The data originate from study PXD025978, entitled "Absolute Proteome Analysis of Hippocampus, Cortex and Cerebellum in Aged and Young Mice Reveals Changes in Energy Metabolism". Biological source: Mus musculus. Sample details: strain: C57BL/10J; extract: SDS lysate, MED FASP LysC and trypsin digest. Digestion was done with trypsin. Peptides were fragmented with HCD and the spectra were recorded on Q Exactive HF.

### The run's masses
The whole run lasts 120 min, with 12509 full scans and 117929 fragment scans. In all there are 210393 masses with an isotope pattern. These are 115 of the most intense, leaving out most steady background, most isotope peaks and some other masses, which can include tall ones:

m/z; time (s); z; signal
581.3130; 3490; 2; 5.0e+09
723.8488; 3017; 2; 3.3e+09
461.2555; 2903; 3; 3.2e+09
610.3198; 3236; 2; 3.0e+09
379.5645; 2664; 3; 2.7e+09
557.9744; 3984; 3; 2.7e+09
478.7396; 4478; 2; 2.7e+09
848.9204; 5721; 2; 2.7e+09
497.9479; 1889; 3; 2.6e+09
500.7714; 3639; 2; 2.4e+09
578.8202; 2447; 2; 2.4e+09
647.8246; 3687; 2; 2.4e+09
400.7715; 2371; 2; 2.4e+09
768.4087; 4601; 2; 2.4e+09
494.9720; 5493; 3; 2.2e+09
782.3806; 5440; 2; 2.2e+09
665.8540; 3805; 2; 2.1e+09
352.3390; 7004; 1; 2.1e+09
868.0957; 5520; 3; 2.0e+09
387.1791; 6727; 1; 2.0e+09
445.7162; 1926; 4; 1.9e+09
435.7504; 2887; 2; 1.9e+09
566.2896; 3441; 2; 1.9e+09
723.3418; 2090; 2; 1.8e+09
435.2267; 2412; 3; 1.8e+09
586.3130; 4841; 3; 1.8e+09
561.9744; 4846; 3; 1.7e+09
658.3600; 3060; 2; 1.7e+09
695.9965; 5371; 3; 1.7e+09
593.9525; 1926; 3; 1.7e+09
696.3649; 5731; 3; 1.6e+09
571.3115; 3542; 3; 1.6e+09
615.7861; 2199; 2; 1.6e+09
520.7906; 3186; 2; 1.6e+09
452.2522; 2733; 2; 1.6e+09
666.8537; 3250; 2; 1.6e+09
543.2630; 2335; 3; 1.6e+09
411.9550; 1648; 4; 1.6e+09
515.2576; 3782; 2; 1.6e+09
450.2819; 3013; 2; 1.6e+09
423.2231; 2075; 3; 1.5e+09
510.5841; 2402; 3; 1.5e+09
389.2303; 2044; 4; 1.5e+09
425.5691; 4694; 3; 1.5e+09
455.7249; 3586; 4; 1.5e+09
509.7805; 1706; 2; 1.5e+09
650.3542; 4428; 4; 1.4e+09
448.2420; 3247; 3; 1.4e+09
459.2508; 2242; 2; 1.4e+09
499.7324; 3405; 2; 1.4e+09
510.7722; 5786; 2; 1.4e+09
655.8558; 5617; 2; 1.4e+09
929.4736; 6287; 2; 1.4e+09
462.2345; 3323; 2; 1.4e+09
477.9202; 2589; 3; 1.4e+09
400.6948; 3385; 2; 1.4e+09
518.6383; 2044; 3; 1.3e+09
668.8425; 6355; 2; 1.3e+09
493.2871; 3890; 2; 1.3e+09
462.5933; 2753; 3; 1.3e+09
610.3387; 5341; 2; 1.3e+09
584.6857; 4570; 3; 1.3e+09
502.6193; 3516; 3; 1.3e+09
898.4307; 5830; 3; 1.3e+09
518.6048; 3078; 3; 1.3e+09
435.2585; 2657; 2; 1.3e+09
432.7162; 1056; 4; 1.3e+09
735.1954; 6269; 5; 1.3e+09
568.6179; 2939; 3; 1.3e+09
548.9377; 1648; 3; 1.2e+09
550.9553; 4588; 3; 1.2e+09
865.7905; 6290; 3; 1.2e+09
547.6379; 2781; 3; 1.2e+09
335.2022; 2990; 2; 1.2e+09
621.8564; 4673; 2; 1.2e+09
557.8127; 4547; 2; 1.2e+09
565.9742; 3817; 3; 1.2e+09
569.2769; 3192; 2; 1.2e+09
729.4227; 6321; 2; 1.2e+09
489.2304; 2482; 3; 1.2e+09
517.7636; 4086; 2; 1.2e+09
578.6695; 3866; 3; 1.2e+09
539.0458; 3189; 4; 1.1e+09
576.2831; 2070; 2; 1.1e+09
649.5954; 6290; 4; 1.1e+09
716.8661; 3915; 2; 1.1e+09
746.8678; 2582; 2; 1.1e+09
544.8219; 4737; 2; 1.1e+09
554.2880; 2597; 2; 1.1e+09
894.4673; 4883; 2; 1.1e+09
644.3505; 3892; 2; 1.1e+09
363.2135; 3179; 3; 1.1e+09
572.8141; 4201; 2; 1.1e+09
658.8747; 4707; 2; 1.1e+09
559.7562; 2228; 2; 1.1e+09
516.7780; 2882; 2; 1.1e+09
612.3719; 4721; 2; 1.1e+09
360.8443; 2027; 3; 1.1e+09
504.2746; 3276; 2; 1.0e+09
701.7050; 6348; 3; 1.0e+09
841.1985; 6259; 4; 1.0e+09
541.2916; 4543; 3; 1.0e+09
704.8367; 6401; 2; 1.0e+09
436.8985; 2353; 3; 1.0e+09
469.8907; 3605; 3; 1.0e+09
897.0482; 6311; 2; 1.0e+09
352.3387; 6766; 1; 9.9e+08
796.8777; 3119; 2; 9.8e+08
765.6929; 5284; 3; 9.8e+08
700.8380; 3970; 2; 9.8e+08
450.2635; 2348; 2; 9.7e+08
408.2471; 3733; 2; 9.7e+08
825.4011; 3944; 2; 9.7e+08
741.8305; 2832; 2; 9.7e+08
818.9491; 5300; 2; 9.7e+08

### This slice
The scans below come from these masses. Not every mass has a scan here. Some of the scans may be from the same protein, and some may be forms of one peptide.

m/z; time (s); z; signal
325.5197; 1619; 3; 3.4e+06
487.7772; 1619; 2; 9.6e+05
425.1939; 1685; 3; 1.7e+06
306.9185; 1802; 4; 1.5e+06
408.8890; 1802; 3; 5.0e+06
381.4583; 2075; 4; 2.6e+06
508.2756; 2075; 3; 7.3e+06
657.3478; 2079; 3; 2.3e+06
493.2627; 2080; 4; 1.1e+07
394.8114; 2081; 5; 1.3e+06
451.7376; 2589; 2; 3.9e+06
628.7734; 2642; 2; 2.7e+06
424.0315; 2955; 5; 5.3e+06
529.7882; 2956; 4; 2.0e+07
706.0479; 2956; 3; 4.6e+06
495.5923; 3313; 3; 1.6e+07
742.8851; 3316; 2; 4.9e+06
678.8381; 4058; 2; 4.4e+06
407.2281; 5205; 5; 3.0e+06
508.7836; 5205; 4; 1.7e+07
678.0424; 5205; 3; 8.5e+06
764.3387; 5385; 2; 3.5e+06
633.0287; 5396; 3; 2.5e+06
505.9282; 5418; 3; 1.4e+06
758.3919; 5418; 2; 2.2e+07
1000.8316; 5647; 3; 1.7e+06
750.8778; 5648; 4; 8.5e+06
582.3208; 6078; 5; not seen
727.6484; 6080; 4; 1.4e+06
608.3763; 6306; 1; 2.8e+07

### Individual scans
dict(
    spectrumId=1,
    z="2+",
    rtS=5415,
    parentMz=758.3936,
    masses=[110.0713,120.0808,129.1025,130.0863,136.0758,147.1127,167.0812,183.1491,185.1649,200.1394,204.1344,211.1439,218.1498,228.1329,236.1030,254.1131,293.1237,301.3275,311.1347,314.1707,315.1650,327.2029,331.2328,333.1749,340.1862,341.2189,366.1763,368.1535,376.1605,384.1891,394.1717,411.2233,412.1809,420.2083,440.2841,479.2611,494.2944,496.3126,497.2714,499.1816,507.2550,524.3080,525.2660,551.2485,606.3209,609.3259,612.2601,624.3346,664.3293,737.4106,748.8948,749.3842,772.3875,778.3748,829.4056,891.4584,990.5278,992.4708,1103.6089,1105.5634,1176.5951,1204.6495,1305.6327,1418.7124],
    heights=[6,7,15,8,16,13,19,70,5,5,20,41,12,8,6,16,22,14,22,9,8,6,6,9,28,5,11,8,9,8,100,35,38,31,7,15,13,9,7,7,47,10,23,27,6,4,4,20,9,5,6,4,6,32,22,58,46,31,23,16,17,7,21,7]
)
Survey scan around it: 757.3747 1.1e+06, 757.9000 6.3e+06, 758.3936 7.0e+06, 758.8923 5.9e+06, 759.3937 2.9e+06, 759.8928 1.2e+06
Best match: PLEALYGYDYLAK
Estimated confidence: 99%
From: Serine hydrolase BPHL (Bphl, Q8R164)
Identified fragments:
147.1127 y1
218.1498 y2
331.2328 y3
494.2944 y4
609.3259 y5
772.3875 y6
829.4056 y7
992.4708 y8
1105.5634 y9
1176.5951 y10
1305.6327 y11
1418.7124 y12
211.1439 b2
340.1862 b3
411.2233 b4
524.3080 b5
129.1025 y1-H2O
130.0863 y1-NH3
200.1394 y2-H2O
183.1491 a2
496.3126 a5
749.3842 precursor-H2O++
314.1707 int(LEA)
499.1816 int(YGYD)
136.0758 immonium Y

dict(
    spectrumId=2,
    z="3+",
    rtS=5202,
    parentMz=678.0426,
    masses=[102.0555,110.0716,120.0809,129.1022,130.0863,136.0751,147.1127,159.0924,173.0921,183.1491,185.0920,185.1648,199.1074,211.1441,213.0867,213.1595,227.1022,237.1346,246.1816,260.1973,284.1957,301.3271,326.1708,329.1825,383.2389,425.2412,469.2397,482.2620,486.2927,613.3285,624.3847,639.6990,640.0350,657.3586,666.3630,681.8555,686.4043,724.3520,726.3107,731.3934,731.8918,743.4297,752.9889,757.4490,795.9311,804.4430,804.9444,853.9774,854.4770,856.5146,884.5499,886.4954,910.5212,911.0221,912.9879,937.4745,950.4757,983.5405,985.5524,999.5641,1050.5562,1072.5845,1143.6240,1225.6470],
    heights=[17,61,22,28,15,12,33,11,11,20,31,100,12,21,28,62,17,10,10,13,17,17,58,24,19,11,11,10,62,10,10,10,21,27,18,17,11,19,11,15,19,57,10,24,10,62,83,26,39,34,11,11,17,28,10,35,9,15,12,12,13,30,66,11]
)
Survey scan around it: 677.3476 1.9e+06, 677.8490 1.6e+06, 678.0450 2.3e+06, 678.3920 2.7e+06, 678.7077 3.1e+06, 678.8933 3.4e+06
Best match: DPLVPRFHADFLLQHVK
Estimated confidence: 99%
From: Serine hydrolase BPHL (Bphl, Q8R164)
Identified fragments:
147.1127 y1
246.1816 y2
383.2389 y3
624.3847 y5
999.5641 y8
804.4430 y13++
853.9774 y14++
910.5212 y15++
639.6990 y16+++
213.0867 b2
326.1708 b3
425.2412 b4
129.1022 y1-H2O
130.0863 y1-NH3
795.9311 y13-NH3++
185.0920 a2
724.3520 int(PRFHAD)
110.0716 immonium H
120.0809 immonium F
640.0350 y16+++ isotope
804.9444 y13++ isotope
854.4770 y14++ isotope
911.0221 y15++ isotope

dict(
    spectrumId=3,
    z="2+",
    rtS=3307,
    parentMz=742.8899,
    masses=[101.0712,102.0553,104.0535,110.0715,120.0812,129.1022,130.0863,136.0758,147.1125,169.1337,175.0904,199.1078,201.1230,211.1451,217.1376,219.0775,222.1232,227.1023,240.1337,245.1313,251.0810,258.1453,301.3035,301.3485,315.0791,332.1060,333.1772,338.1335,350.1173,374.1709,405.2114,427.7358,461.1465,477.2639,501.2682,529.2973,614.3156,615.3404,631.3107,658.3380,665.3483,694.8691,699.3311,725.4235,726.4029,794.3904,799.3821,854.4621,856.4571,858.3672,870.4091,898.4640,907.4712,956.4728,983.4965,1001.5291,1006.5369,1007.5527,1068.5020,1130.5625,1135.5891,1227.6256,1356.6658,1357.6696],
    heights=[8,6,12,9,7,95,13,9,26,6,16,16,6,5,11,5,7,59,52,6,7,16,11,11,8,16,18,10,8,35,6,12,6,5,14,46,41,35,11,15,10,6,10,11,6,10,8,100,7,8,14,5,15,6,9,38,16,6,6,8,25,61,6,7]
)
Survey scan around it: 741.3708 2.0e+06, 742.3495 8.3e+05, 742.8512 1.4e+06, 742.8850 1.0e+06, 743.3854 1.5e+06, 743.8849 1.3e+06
Best match: KEPEFPVEPVGEK
Estimated confidence: 90%
From: Rho-associated protein kinase 2 (Rock2, P70336)
Identified fragments:
147.1125 y1
333.1772 y3
529.2973 y5
658.3380 y6
854.4621 y8
427.7358 y8++
1001.5291 y9
501.2682 y9++
1130.5625 y10
1227.6256 y11
614.3156 y11++
1356.6658 y12
258.1453 b2
631.3107 b5
956.4728 b8
129.1022 y1-H2O
130.0863 y1-NH3
240.1337 b2-H2O
405.2114 b7-H2O++
199.1078 int(EP-CO)
227.1023 int(EP)
374.1709 int(PEF)
699.3311 int(PEFPVE)
102.0553 immonium E
120.0812 immonium F
1357.6696 y12 isotope

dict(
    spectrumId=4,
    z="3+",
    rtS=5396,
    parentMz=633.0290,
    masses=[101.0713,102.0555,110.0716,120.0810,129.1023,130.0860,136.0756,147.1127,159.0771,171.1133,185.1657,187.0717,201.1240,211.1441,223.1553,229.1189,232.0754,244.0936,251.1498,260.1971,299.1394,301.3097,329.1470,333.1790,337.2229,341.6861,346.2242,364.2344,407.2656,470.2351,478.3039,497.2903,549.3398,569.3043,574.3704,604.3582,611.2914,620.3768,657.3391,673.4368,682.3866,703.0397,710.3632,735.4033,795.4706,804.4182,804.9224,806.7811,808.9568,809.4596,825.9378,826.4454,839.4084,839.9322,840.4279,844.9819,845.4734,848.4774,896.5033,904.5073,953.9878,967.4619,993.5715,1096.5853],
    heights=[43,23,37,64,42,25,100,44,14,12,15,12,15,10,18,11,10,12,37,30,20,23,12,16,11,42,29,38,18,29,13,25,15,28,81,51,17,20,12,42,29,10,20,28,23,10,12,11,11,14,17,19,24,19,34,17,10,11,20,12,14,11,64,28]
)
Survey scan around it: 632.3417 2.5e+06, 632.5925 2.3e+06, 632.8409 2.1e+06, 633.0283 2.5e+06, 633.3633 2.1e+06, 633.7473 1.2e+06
Best match: HLLPLVQCPTLIVHGEK
Estimated confidence: 99%
From: Serine hydrolase BPHL (Bphl, Q8R164)
Identified fragments:
147.1127 y1
333.1790 y3
470.2351 y4
569.3043 y5
682.3866 y6
795.4706 y7
993.5715 y9
497.2903 y9++
1096.5853 y10
251.1498 b2
364.2344 b3
574.3704 b5
673.4368 b6
337.2229 b6++
904.5073 b8
129.1023 y1-H2O
130.0860 y1-NH3
346.2242 b3-H2O
223.1553 a2
159.0771 int(GE-CO)
187.0717 int(GE)
211.1441 int(LP)
232.0754 int(QC)
101.0713 immonium Q
102.0555 immonium E
110.0716 immonium H

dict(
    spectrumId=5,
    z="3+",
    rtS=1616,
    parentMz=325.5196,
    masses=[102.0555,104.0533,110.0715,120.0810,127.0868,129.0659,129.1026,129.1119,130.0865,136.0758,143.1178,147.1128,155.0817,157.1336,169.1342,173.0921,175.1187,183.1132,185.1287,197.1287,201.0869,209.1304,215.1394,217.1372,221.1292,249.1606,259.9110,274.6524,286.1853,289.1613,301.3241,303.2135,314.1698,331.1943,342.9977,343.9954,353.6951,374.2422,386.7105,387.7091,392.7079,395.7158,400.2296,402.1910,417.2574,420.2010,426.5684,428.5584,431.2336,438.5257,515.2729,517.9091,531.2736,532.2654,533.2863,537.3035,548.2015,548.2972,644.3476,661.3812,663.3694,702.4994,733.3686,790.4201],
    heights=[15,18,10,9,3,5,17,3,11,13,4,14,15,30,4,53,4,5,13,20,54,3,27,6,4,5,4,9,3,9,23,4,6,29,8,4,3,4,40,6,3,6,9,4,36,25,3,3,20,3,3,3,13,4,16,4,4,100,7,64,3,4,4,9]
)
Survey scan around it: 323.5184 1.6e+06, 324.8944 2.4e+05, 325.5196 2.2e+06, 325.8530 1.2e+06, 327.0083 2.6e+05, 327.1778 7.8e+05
Best match: LAEIMNRK
Estimated confidence: 99%
From: Rho-associated protein kinase 2 (Rock2, P70336) (or a close relative)
Identified fragments:
147.1128 y1
303.2135 y2
417.2574 y3
209.1304 y3++
548.2972 y4
274.6524 y4++
661.3812 y5
331.1943 y5++
790.4201 y6
395.7158 y6++
431.2336 y7++
185.1287 b2
314.1698 b3
129.1026 y1-H2O
130.0865 y1-NH3
286.1853 y2-NH3
400.2296 y3-NH3
531.2736 y4-NH3
386.7105 y6-H2O++
157.1336 a2
173.0921 int(AE-CO)
201.0869 int(AE)
402.1910 int(MNR)
515.2729 int(IMNR)
102.0555 immonium E
104.0533 immonium M
129.1119 immonium R

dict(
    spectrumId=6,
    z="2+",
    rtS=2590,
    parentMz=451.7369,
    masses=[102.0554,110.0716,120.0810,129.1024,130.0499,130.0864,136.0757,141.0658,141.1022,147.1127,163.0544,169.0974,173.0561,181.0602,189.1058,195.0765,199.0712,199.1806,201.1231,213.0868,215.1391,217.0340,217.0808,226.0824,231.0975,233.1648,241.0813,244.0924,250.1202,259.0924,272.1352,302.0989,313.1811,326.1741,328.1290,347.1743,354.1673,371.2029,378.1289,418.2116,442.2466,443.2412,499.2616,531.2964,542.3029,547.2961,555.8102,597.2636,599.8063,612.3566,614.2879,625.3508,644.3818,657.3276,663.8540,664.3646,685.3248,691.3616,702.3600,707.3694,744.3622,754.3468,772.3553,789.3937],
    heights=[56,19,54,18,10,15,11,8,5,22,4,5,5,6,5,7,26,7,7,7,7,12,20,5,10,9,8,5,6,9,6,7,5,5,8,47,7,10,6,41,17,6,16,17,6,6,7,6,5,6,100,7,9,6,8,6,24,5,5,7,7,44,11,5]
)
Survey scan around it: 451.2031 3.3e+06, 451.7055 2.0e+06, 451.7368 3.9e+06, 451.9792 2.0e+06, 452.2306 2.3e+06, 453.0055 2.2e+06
Best match: EEIIAPCK
Estimated confidence: 99%
From: Rho-associated protein kinase 2 (Rock2, P70336)
Identified fragments:
147.1127 y1
250.1202 y2
347.1743 y3
418.2116 y4
531.2964 y5
644.3818 y6
259.0924 b2
129.1024 y1-H2O
130.0864 y1-NH3
241.0813 b2-H2O
354.1673 b3-H2O
102.0554 a1
231.0975 a2

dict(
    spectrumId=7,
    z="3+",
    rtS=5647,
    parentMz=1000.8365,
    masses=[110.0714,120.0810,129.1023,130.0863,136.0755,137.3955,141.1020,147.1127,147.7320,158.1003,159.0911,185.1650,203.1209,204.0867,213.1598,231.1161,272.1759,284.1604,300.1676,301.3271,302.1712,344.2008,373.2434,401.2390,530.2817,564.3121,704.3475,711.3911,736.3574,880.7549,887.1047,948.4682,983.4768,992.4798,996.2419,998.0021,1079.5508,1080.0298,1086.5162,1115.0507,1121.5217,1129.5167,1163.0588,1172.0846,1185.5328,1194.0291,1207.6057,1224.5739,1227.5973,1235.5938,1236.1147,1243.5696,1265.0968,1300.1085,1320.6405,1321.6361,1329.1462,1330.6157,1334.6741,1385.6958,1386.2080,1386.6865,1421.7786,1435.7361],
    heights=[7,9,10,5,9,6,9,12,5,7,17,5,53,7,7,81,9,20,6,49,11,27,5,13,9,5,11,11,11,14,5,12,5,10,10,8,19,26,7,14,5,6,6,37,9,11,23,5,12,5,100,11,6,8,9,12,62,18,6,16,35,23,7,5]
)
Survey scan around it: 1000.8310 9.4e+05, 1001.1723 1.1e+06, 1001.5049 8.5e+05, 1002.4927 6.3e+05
Best match: MVIWGANAYVTEEDSRIYQGIRDVSK
Estimated confidence: 90%
From: Serine hydrolase BPHL (Bphl, Q8R164)
Identified fragments:
147.1127 y1
1421.7786 y12
711.3911 y12++
948.4682 y16++
998.0021 y17++
1079.5508 y18++
1115.0507 y19++
1172.0846 y20++
1207.6057 y21++
1236.1147 y22++
1329.1462 y23++
1385.6958 y24++
231.1161 b2
344.2008 b3
530.2817 b4
129.1023 y1-H2O
130.0863 y1-NH3
1163.0588 y20-H2O++
1227.5973 y22-NH3++
1320.6405 y23-NH3++
203.1209 a2
185.1650 int(VI-CO)
213.1598 int(VI)
136.0755 immonium Y
159.0911 immonium W
1386.2080 y24++ isotope

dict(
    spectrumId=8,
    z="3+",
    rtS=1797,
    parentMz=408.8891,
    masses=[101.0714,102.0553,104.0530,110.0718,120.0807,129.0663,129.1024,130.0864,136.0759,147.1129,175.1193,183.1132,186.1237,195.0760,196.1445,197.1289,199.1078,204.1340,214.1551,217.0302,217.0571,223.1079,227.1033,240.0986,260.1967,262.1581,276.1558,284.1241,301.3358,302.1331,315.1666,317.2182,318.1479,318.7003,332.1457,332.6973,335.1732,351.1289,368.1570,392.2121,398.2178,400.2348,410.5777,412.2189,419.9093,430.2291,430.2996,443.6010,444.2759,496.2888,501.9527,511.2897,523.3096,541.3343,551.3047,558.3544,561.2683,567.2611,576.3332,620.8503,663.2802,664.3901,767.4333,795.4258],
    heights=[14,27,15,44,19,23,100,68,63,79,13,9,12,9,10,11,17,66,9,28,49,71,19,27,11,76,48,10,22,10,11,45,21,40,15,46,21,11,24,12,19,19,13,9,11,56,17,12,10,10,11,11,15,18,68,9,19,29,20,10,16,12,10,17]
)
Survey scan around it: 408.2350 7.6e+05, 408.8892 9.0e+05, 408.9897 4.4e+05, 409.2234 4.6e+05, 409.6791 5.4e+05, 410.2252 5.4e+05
Best match: GSRLHLMPEGK
Estimated confidence: 99%
From: Serine hydrolase BPHL (Bphl, Q8R164)
Identified fragments:
147.1129 y1
204.1340 y2
430.2291 y4
561.2683 y5
551.3047 b5
276.1558 b5++
664.3901 b6
332.6973 b6++
795.4258 b7
398.2178 b7++
129.1024 y1-H2O
130.0864 y1-NH3
186.1237 y2-H2O
315.1666 y3-H2O
412.2189 y4-H2O
523.3096 a5
767.4333 a7
284.1241 int(PEG)
102.0553 immonium E
104.0530 immonium M
110.0718 immonium H

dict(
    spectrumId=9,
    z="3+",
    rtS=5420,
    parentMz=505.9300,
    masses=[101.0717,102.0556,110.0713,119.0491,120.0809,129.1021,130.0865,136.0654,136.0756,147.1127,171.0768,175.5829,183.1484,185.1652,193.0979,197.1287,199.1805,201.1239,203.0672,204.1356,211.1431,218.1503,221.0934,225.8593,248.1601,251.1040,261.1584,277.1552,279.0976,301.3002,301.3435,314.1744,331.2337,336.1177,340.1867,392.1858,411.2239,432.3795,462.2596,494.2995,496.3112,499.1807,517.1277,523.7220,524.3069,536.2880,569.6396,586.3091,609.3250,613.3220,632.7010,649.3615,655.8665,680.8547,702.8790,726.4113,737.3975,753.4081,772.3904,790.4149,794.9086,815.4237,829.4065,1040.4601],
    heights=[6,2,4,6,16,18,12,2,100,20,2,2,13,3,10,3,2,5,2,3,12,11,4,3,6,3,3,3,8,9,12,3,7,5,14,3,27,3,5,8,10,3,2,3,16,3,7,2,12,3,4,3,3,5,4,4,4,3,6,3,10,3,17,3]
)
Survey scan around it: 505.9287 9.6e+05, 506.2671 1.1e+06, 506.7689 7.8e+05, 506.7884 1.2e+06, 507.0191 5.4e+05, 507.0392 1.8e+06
The same neutral mass as scan 1, at another charge and at about the same time. The peaks in common include scan 1's b5, y1, y2, y3, y4, y5, y6 and y7.
Best match: PLEALYGYDYLAK
Estimated confidence: 99%
From: Serine hydrolase BPHL (Bphl, Q8R164)
Identified fragments:
147.1127 y1
218.1503 y2
331.2337 y3
494.2995 y4
609.3250 y5
772.3904 y6
829.4065 y7
211.1431 b2
340.1867 b3
411.2239 b4
524.3069 b5
129.1021 y1-H2O
130.0865 y1-NH3
201.1239 y2-NH3
183.1484 a2
496.3112 a5
193.0979 int(YG-CO)
221.0934 int(YG)
251.1040 int(YD-CO)
277.1552 int(LY)
279.0976 int(YD)
336.1177 int(GYD)
499.1807 int(YGYD)
102.0556 immonium E
136.0756 immonium Y

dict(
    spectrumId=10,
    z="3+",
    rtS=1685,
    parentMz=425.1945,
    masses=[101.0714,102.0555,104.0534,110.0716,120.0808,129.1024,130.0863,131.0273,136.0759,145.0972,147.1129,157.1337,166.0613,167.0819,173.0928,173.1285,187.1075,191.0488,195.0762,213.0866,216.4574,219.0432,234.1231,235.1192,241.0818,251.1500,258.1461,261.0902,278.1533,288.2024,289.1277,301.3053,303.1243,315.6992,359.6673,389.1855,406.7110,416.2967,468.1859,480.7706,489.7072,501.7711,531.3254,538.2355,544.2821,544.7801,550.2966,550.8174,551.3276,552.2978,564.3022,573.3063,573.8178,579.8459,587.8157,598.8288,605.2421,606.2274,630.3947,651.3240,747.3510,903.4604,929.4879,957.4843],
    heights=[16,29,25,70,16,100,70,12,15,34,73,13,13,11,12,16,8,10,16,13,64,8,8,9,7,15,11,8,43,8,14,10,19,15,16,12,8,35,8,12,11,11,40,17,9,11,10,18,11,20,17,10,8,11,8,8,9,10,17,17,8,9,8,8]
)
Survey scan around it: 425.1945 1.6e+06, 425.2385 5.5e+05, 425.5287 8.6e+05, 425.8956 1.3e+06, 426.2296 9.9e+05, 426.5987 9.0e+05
Best match: QENNHLMEMK
Estimated confidence: 90%
From: Rho-associated protein kinase 2 (Rock2, P70336)
Identified fragments:
147.1129 y1
278.1533 y2
538.2355 y4
651.3240 y5
129.1024 y1-H2O
130.0863 y1-NH3
389.1855 y3-H2O
241.0818 b2-NH3
468.1859 b4-H2O
605.2421 b5-H2O
606.2274 b5-NH3
303.1243 b5-H2O++
359.6673 b6-H2O++
489.7072 b8-H2O++
101.0714 a1
102.0555 immonium E
104.0534 immonium M
110.0716 immonium H

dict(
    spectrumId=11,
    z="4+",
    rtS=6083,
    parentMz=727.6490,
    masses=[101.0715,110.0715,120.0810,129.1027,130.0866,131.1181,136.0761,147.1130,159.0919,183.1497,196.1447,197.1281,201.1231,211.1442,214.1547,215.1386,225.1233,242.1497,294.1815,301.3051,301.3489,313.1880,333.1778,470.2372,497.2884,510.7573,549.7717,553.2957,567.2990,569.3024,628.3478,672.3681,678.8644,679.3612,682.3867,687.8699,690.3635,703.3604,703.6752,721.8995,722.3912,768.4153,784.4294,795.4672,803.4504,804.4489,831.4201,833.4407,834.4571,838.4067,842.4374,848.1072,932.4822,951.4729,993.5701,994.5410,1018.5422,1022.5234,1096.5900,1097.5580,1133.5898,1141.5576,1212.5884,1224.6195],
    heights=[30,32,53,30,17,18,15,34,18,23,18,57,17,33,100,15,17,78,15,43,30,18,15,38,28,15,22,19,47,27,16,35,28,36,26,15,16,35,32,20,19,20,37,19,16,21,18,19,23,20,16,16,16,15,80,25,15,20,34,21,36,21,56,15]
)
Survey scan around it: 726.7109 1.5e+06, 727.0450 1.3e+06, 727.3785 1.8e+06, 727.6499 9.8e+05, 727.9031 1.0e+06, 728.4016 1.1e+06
Compared with scan 4, this peptide measures about 1010.50 Da heavier. Recurring here: scan 4's y3, y4, y5, y6, y7, y9, y9++ and y10.
Best match: QLPEGNICRHLLPLVQCPTLIVHGEK
Estimated confidence: 90%
From: Serine hydrolase BPHL (Bphl, Q8R164)
Identified fragments:
147.1130 y1
333.1778 y3
470.2372 y4
569.3024 y5
682.3867 y6
795.4672 y7
993.5701 y9
497.2884 y9++
1096.5900 y10
1224.6195 y11
242.1497 b2
687.8699 b12++
129.1027 y1-H2O
130.0866 y1-NH3
225.1233 b2-NH3
678.8644 b12-H2O++
679.3612 b12-NH3++
784.4294 b14-NH3++
101.0715 a1
214.1547 a2
110.0715 immonium H

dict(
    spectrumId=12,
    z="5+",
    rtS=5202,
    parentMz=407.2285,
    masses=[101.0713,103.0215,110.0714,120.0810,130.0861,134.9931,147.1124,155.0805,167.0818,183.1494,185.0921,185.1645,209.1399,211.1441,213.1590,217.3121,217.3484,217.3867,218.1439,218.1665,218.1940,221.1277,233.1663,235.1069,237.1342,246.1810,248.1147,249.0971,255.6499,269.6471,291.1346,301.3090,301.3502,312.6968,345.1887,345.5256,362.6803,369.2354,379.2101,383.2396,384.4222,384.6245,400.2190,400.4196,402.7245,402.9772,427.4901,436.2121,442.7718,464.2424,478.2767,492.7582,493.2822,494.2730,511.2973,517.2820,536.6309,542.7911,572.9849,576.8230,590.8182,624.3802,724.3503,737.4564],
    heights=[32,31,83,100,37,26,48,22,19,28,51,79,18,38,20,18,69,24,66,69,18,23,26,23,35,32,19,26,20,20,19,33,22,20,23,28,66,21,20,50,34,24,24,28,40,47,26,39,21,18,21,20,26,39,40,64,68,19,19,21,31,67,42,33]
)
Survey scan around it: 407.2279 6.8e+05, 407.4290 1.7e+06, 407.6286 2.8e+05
The same neutral mass as scan 2, in a different charge state and at about the same time. The peaks in common include that scan's y1, y2, y3 and y5.
Best match: DPLVPRFHADFLLQHVK
Estimated confidence: 99%
From: Serine hydrolase BPHL (Bphl, Q8R164)
Identified fragments:
147.1124 y1
246.1810 y2
383.2396 y3
511.2973 y4
624.3802 y5
312.6968 y5++
369.2354 y6++
442.7718 y7++
536.6309 y13+++
517.2820 b9++
345.1887 b9+++
130.0861 y1-NH3
494.2730 y4-NH3
185.0921 a2
379.2101 int(LQH)
478.2767 int(LQHV)
724.3503 int(PRFHAD)
101.0713 immonium Q
110.0714 immonium H
120.0810 immonium F
345.5256 b9+++ isotope

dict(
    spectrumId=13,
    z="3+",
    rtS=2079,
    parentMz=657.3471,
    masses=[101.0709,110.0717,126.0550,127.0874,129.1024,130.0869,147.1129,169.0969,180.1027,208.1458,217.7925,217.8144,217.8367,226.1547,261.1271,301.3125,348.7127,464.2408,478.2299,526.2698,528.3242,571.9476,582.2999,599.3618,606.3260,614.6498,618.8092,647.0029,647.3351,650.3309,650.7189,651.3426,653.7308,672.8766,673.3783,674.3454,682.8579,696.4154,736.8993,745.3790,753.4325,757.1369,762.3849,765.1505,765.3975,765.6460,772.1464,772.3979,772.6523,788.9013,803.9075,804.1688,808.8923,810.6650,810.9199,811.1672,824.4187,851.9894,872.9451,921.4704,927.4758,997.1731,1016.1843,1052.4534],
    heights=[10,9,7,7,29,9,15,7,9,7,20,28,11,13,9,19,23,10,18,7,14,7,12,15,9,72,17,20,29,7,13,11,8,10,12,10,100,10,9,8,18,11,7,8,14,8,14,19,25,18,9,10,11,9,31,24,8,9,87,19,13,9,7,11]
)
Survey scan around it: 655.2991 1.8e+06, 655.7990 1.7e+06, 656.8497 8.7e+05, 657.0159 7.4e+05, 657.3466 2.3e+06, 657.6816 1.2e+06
Best match: KPPAPDPFARSSPRTSMK
Estimated confidence: 90%
From: Rho-associated protein kinase 2 (Rock2, P70336)
Identified fragments:
147.1129 y1
682.8579 y12++
788.9013 y14++
824.4187 y15++
872.9451 y16++
582.2999 y16+++
614.6498 y17+++
226.1547 b2
606.3260 b6
129.1024 y1-H2O
130.0869 y1-NH3
261.1271 y2-NH3
674.3454 y12-NH3++
208.1458 b2-H2O
651.3426 precursor-H2O+++
478.2299 int(PPAPD)

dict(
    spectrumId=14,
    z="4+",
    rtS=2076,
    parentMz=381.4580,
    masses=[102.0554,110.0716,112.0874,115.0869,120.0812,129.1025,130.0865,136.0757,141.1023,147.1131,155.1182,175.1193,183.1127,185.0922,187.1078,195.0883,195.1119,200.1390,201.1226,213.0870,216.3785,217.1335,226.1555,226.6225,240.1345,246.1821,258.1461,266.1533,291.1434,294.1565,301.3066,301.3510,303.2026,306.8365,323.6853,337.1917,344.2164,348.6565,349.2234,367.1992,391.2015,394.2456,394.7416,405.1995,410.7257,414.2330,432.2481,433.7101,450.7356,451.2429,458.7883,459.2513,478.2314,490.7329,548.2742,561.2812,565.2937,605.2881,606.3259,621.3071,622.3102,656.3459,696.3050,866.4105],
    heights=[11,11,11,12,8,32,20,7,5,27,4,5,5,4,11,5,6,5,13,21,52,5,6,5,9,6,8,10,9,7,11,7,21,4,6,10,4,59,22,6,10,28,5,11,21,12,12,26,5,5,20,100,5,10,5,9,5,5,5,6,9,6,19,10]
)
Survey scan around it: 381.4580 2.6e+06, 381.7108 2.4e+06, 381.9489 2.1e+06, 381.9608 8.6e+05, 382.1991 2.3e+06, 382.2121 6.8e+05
Compared with scan 13, the neutral mass is about 447.22 Da lighter. Recurring here: scan 13's b2 and b6. Moved by the same mass, divided by the ion's charge: that scan's y12++ to 459.2513 (y8++ here), y14++ to 565.2937 (y10++ here).
Best match: KPPAPDPFARSSPR
Estimated confidence: 90%
From: Rho-associated protein kinase 2 (Rock2, P70336)
Identified fragments:
175.1193 y1
337.1917 y6++
410.7257 y7++
459.2513 y8++
565.2937 y10++
226.1555 b2
394.2456 b4
606.3259 b6
656.3459 y6-NH3
450.7356 y8-NH3++
478.2314 int(PPAPD)
112.0874 immonium R-NH3
120.0812 immonium F

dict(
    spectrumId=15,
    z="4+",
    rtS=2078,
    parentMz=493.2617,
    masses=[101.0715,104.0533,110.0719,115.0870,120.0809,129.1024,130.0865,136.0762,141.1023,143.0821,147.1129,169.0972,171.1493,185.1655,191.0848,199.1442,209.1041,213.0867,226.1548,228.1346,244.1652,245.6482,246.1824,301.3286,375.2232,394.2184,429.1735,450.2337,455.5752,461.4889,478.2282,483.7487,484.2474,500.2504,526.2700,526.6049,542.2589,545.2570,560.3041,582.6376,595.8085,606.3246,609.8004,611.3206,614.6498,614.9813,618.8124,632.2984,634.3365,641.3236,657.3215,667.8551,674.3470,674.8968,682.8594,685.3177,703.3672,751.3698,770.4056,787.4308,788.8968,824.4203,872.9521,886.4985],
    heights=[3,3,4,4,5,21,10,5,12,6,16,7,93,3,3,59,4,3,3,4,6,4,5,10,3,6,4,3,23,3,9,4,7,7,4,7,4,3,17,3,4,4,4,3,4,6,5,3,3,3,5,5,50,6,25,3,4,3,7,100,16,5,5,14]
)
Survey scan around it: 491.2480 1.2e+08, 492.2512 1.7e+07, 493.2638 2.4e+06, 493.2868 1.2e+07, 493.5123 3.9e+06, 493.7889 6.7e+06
The same neutral mass as scan 13, at another charge and at about the same time. Recurring here: that scan's b2, b6, y1, y12++, y14++, y15++, y16++ and y17+++.
Best match: KPPAPDPFARSSPRTSMK
Estimated confidence: 90%
From: Rho-associated protein kinase 2 (Rock2, P70336)
Identified fragments:
147.1129 y1
634.3365 y11++
682.8594 y12++
455.5752 y12+++
788.8968 y14++
526.2700 y14+++
824.4203 y15++
872.9521 y16++
614.6498 y17+++
226.1548 b2
606.3246 b6
703.3672 b7
450.2337 b13+++
129.1024 y1-H2O
130.0865 y1-NH3
674.3470 y12-NH3++
478.2282 int(PPAPD)
104.0533 immonium M
120.0809 immonium F
526.6049 y14+++ isotope
614.9813 y17+++ isotope
Likely co-fragmented peptide: VVINGQEVK, 2+, precursor 493.29. Ions: b2 199.1442, y2 246.1824, y3 375.2232, y5 560.3041, y7 787.4308, y8 886.4985

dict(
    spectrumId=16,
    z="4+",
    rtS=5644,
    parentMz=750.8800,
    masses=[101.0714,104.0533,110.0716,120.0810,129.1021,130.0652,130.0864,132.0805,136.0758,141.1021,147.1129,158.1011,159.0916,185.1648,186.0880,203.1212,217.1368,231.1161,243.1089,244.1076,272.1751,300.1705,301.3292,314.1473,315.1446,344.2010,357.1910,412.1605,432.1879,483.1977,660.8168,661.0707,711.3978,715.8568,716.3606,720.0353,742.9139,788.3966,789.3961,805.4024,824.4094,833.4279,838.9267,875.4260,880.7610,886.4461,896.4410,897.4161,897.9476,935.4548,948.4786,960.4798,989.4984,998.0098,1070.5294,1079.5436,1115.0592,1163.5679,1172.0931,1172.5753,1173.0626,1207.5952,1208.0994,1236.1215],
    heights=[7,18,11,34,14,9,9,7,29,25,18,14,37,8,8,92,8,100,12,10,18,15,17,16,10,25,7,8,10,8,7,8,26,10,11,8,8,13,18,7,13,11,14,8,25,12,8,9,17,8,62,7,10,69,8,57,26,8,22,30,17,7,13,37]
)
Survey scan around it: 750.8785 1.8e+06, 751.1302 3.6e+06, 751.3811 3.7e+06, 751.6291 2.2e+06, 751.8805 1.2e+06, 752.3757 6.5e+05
Same neutral mass as scan 7, at another charge and at about the same time. Recurring here: scan 7's y12++, y16++, y17++, y18++, y19++, y20++, y21++ and y22++.
Best match: MVIWGANAYVTEEDSRIYQGIRDVSK
Estimated confidence: 99%
From: Serine hydrolase BPHL (Bphl, Q8R164)
Identified fragments:
147.1129 y1
711.3978 y12++
833.4279 y14++
897.9476 y15++
948.4786 y16++
998.0098 y17++
1079.5436 y18++
720.0353 y18+++
1115.0592 y19++
1172.0931 y20++
1207.5952 y21++
805.4024 y21+++
1236.1215 y22++
824.4094 y22+++
886.4461 y23+++
231.1161 b2
344.2010 b3
129.1021 y1-H2O
130.0864 y1-NH3
989.4984 y17-NH3++
1070.5294 y18-H2O++
1163.5679 y20-NH3++
203.1212 a2
186.0880 int(AN)
243.1089 int(GAN)
244.1076 int(WG)
272.1751 int(IW-CO)
300.1705 int(IW)
314.1473 int(GANA)
315.1446 int(WGA)
357.1910 int(IWG)
101.0714 immonium Q
104.0533 immonium M
136.0758 immonium Y
159.0916 immonium W
1208.0994 y21++ isotope

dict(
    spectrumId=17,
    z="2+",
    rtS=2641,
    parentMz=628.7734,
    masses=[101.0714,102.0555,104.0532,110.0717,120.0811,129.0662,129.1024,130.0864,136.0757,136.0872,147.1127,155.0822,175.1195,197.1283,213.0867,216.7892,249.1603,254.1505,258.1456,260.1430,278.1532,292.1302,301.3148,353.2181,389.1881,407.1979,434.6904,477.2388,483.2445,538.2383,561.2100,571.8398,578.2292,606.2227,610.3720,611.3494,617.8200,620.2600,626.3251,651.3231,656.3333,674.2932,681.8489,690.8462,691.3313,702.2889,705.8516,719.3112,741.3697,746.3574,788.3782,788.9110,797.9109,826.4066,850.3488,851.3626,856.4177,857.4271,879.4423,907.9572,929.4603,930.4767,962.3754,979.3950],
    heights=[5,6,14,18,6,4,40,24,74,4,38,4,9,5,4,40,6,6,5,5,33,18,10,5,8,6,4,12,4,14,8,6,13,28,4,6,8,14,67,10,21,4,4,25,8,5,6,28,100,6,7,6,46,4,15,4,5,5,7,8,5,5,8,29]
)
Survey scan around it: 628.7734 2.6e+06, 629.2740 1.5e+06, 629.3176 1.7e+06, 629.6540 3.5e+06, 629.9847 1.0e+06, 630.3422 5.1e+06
Relative to scan 10, this peptide measures about 17.03 Da lighter. Shared peaks include that scan's y1, y2, y4 and y5.
Best match: [Gln->pyro-Glu]-QENNHLMEMK
Estimated confidence: 99%
From: Rho-associated protein kinase 2 (Rock2, P70336)
Identified fragments:
147.1127 y1
278.1532 y2
407.1979 y3
538.2383 y4
651.3231 y5
788.3782 y6
606.2227 b5
719.3112 b6
850.3488 b7
979.3950 b8
129.1024 y1-H2O
130.0864 y1-NH3
260.1430 y2-H2O
389.1881 y3-H2O
702.2889 b6-NH3
962.3754 b8-NH3
213.0867 a2
578.2292 a5
620.2600 precursor-NH3++
101.0714 immonium Q
102.0555 immonium E
104.0532 immonium M
110.0717 immonium H

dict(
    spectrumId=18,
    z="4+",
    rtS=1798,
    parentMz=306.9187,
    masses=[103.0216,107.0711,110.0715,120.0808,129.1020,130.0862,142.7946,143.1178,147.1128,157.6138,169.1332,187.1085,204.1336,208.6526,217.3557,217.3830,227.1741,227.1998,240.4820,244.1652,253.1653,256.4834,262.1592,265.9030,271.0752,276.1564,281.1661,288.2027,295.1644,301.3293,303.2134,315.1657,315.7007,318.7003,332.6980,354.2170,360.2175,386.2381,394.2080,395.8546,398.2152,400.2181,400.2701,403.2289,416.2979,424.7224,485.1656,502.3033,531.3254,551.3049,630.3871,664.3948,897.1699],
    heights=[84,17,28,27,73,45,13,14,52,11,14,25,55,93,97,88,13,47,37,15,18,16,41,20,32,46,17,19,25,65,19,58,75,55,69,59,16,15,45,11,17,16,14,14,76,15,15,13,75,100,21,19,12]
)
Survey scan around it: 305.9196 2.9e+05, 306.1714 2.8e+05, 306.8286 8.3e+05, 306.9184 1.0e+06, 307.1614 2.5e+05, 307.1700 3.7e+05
The same neutral mass as scan 8, at another charge and at about the same time. Shared peaks include that scan's b5, b5++, b6, b6++, b7++, y1 and y2.
Best match: GSRLHLMPEGK
Estimated confidence: 99%
From: Serine hydrolase BPHL (Bphl, Q8R164)
Identified fragments:
147.1128 y1
204.1336 y2
551.3049 b5
276.1564 b5++
664.3948 b6
332.6980 b6++
398.2152 b7++
129.1020 y1-H2O
130.0862 y1-NH3
187.1085 y2-NH3
315.1657 y3-H2O
110.0715 immonium H

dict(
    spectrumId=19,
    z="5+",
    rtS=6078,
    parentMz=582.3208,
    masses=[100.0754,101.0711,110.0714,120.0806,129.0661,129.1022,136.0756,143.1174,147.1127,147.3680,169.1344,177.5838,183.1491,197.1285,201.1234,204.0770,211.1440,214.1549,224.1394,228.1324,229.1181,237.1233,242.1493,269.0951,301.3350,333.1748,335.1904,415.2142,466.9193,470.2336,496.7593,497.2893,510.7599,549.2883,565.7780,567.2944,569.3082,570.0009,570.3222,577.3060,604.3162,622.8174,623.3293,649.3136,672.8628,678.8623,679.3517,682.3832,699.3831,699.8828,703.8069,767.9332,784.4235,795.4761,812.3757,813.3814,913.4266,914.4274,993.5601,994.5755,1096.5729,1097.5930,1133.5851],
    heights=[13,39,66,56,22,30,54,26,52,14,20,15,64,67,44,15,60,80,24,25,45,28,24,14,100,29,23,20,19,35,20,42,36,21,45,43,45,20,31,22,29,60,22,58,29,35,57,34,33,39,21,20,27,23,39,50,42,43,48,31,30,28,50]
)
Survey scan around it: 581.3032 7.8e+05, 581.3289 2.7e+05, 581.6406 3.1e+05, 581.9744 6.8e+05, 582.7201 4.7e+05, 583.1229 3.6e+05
Same neutral mass as scan 11, in a different charge state and at about the same time. The peaks in common include that scan's y3, y4, y5, y6, y7, y9, y9++ and y10.
Best match: QLPEGNICRHLLPLVQCPTLIVHGEK
Estimated confidence: 90%
From: Serine hydrolase BPHL (Bphl, Q8R164)
Identified fragments:
147.1127 y1
333.1748 y3
470.2336 y4
569.3082 y5
682.3832 y6
228.1324 y6+++
795.4761 y7
993.5601 y9
497.2893 y9++
1096.5729 y10
242.1493 b2
129.1022 y1-H2O
604.3162 y11-NH3++
224.1394 b2-H2O
565.7780 b10-H2O++
622.8174 b11-NH3++
678.8623 b12-H2O++
679.3517 b12-NH3++
784.4235 b14-NH3++
101.0711 a1
214.1549 a2
110.0714 immonium H
Likely co-fragmented peptide: VELFGLGITYDQASTK, 3+, precursor 581.31. Ions: b2 229.1181, y3 335.1904, y6 649.3136, y7 812.3757, y8 913.4266

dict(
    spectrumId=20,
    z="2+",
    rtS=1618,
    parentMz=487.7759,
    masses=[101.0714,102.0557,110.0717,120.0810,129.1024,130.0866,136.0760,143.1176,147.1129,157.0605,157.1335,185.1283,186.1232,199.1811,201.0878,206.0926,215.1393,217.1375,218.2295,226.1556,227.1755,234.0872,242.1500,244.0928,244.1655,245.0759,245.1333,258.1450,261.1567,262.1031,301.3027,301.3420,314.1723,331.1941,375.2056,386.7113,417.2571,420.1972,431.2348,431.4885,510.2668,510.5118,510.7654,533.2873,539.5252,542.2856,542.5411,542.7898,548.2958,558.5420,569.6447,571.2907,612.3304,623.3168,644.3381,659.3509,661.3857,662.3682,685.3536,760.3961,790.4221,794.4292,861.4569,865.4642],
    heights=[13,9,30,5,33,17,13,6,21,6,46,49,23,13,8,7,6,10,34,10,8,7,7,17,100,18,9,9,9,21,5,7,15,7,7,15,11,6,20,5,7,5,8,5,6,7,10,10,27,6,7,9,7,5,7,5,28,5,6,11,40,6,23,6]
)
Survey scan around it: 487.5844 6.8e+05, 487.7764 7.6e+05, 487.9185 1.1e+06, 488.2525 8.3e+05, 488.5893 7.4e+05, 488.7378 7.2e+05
Same neutral mass as scan 5, in a different charge state and at about the same time. Shared peaks include scan 5's b3, y1, y3, y4, y5, y5++, y6 and y7++.
Best match: LAEIMNRK
Estimated confidence: 99%
From: Rho-associated protein kinase 2 (Rock2, P70336) (or a close relative)
Identified fragments:
147.1129 y1
417.2571 y3
548.2958 y4
661.3857 y5
331.1941 y5++
790.4221 y6
861.4569 y7
431.2348 y7++
185.1283 b2
314.1723 b3
129.1024 y1-H2O
130.0866 y1-NH3
386.7113 y6-H2O++
157.1335 a2
102.0557 immonium E

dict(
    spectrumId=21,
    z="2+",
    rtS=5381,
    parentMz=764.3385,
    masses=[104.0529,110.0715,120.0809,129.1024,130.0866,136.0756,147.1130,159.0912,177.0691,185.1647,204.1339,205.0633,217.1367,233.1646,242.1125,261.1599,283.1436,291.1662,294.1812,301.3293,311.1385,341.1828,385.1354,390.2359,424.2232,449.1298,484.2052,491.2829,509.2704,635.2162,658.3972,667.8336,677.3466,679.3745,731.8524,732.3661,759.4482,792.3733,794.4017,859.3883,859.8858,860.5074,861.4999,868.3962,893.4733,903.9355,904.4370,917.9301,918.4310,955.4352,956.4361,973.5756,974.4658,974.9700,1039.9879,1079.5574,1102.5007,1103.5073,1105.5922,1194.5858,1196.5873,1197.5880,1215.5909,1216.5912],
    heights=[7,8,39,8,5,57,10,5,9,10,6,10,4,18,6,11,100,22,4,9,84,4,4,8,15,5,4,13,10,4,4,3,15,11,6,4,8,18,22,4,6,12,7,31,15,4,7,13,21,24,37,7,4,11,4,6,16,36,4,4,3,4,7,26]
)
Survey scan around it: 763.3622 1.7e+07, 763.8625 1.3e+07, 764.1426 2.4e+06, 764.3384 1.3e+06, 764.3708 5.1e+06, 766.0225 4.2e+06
Best match: TCEDWVDGISQFK
Estimated confidence: 90%
From: Serine hydrolase BPHL (Bphl, Q8R164)
Identified fragments:
147.1130 y1
294.1812 y2
509.2704 y4
679.3745 y6
794.4017 y7
893.4733 y8
1079.5574 y9
1194.5858 y10
205.0633 b2
449.1298 b4
635.2162 b5
129.1024 y1-H2O
130.0866 y1-NH3
177.0691 a2
120.0809 immonium F
159.0912 immonium W

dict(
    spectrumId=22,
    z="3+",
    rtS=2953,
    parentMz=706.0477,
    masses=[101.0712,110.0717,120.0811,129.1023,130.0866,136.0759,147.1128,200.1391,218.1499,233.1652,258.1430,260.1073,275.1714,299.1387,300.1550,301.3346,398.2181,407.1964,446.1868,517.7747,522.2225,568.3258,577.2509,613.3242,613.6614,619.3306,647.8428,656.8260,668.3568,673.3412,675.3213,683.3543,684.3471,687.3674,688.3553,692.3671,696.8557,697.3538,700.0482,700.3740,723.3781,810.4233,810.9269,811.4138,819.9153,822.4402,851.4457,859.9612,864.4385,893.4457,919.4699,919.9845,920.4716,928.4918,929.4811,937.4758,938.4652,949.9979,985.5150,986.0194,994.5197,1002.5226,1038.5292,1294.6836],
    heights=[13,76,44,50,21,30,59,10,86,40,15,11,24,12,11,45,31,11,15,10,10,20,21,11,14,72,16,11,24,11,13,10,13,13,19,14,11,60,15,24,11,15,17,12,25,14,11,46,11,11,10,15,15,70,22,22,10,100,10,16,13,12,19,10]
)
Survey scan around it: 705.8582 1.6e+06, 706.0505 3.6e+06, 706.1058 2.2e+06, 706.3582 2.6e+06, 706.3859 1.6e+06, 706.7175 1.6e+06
Best match: LFHVRPVTQTDVYRADAK
Estimated confidence: 99%
From: Rho-associated protein kinase 2 (Rock2, P70336)
Identified fragments:
147.1128 y1
218.1499 y2
723.3781 y6
822.4402 y7
937.4758 y8
1038.5292 y9
810.4233 y14++
859.9612 y15++
928.4918 y16++
619.3306 y16+++
668.3568 y17+++
398.2181 b3
1294.6836 b11
647.8428 b11++
949.9979 b16++
985.5150 b17++
129.1023 y1-H2O
130.0866 y1-NH3
200.1391 y2-H2O
919.4699 y8-H2O
851.4457 y15-NH3++
919.9845 y16-NH3++
233.1652 a2
700.0482 precursor-H2O+++
700.3740 precursor-NH3+++
446.1868 int(TQTD)
101.0712 immonium Q
110.0717 immonium H
120.0811 immonium F
136.0759 immonium Y
810.9269 y14++ isotope
986.0194 b17++ isotope

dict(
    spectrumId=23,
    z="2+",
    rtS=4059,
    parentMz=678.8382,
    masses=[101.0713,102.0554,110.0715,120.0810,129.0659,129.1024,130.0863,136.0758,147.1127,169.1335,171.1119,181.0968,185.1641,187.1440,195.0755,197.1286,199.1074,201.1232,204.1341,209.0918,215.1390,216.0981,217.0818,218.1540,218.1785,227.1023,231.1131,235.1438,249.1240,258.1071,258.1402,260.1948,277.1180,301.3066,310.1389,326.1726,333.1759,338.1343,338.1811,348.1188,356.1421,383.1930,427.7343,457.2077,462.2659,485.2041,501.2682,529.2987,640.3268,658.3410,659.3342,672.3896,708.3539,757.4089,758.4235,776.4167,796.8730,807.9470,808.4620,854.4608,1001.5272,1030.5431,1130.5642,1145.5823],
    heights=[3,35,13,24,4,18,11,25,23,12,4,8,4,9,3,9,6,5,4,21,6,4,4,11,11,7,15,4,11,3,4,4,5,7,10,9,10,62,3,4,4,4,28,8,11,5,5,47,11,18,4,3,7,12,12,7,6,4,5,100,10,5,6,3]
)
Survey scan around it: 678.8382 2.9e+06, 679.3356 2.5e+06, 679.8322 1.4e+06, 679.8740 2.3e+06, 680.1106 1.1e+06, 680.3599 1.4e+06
Relative to scan 3, this peptide measures about 128.10 Da lighter. The peaks in common include that scan's y3, y5, y6, y8, y8++, y9, y9++ and y10.
Best match: EPEFPVEPVGEK
Estimated confidence: 99%
From: Rho-associated protein kinase 2 (Rock2, P70336)
Identified fragments:
147.1127 y1
333.1759 y3
529.2987 y5
658.3410 y6
757.4089 y7
854.4608 y8
427.7343 y8++
1001.5272 y9
501.2682 y9++
1130.5642 y10
227.1023 b2
356.1421 b3
129.1024 y1-H2O
130.0863 y1-NH3
640.3268 y6-H2O
209.0918 b2-H2O
338.1343 b3-H2O
485.2041 b4-H2O
102.0554 a1
199.1074 a2
169.1335 int(PV-CO)
197.1286 int(PV)
249.1240 int(EF-CO)
277.1180 int(EF)
326.1726 int(PVE)
383.1930 int(EPVG)
120.0810 immonium F

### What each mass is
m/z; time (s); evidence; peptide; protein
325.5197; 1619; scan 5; LAEIMNRK; Rock2 (or a close relative)
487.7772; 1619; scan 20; LAEIMNRK; Rock2 (or a close relative)
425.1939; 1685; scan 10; QENNHLMEMK; Rock2
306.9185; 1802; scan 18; GSRLHLMPEGK; Bphl
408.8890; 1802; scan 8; GSRLHLMPEGK; Bphl
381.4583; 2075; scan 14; KPPAPDPFARSSPR; Rock2
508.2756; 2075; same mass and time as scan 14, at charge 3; KPPAPDPFARSSPR; Rock2
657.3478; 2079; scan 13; KPPAPDPFARSSPRTSMK; Rock2
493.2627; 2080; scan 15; KPPAPDPFARSSPRTSMK; Rock2
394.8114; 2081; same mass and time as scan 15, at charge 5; KPPAPDPFARSSPRTSMK; Rock2
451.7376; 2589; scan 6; EEIIAPCK; Rock2
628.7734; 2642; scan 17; [Gln->pyro-Glu]-QENNHLMEMK; Rock2
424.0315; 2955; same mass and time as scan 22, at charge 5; LFHVRPVTQTDVYRADAK; Rock2
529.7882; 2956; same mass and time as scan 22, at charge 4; LFHVRPVTQTDVYRADAK; Rock2
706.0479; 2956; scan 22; LFHVRPVTQTDVYRADAK; Rock2
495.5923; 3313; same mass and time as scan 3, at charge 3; KEPEFPVEPVGEK; Rock2
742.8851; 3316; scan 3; KEPEFPVEPVGEK; Rock2
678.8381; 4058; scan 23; EPEFPVEPVGEK; Rock2
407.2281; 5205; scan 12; DPLVPRFHADFLLQHVK; Bphl
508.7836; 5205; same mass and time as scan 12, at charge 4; DPLVPRFHADFLLQHVK; Bphl
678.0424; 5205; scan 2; DPLVPRFHADFLLQHVK; Bphl
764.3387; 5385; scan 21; TCEDWVDGISQFK; Bphl
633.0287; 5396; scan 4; HLLPLVQCPTLIVHGEK; Bphl
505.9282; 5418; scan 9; PLEALYGYDYLAK; Bphl
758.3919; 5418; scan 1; PLEALYGYDYLAK; Bphl
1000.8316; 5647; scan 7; MVIWGANAYVTEEDSRIYQGIRDVSK; Bphl
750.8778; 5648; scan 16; MVIWGANAYVTEEDSRIYQGIRDVSK; Bphl
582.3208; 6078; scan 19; QLPEGNICRHLLPLVQCPTLIVHGEK; Bphl
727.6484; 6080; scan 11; QLPEGNICRHLLPLVQCPTLIVHGEK; Bphl
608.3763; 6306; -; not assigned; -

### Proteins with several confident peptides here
- Scans 1, 2, 4, 7, 8, 9, 11, 12, 16, 18, 19 and 21: 7 peptides of Serine hydrolase BPHL (Bphl, Q8R164). These scans cover residues 159-184 and 192-271 of its 291 residues.
- Scans 3, 5, 6, 10, 13, 14, 15, 17, 20, 22 and 23: 8 peptides of Rho-associated protein kinase 2 (Rock2, P70336). These scans cover residues 829-838, 1038-1045, 1205-1222, 1240-1252, 1309-1316 and 1351-1368 of its 1388 residues. 1 of the peptides could also come from a close relative.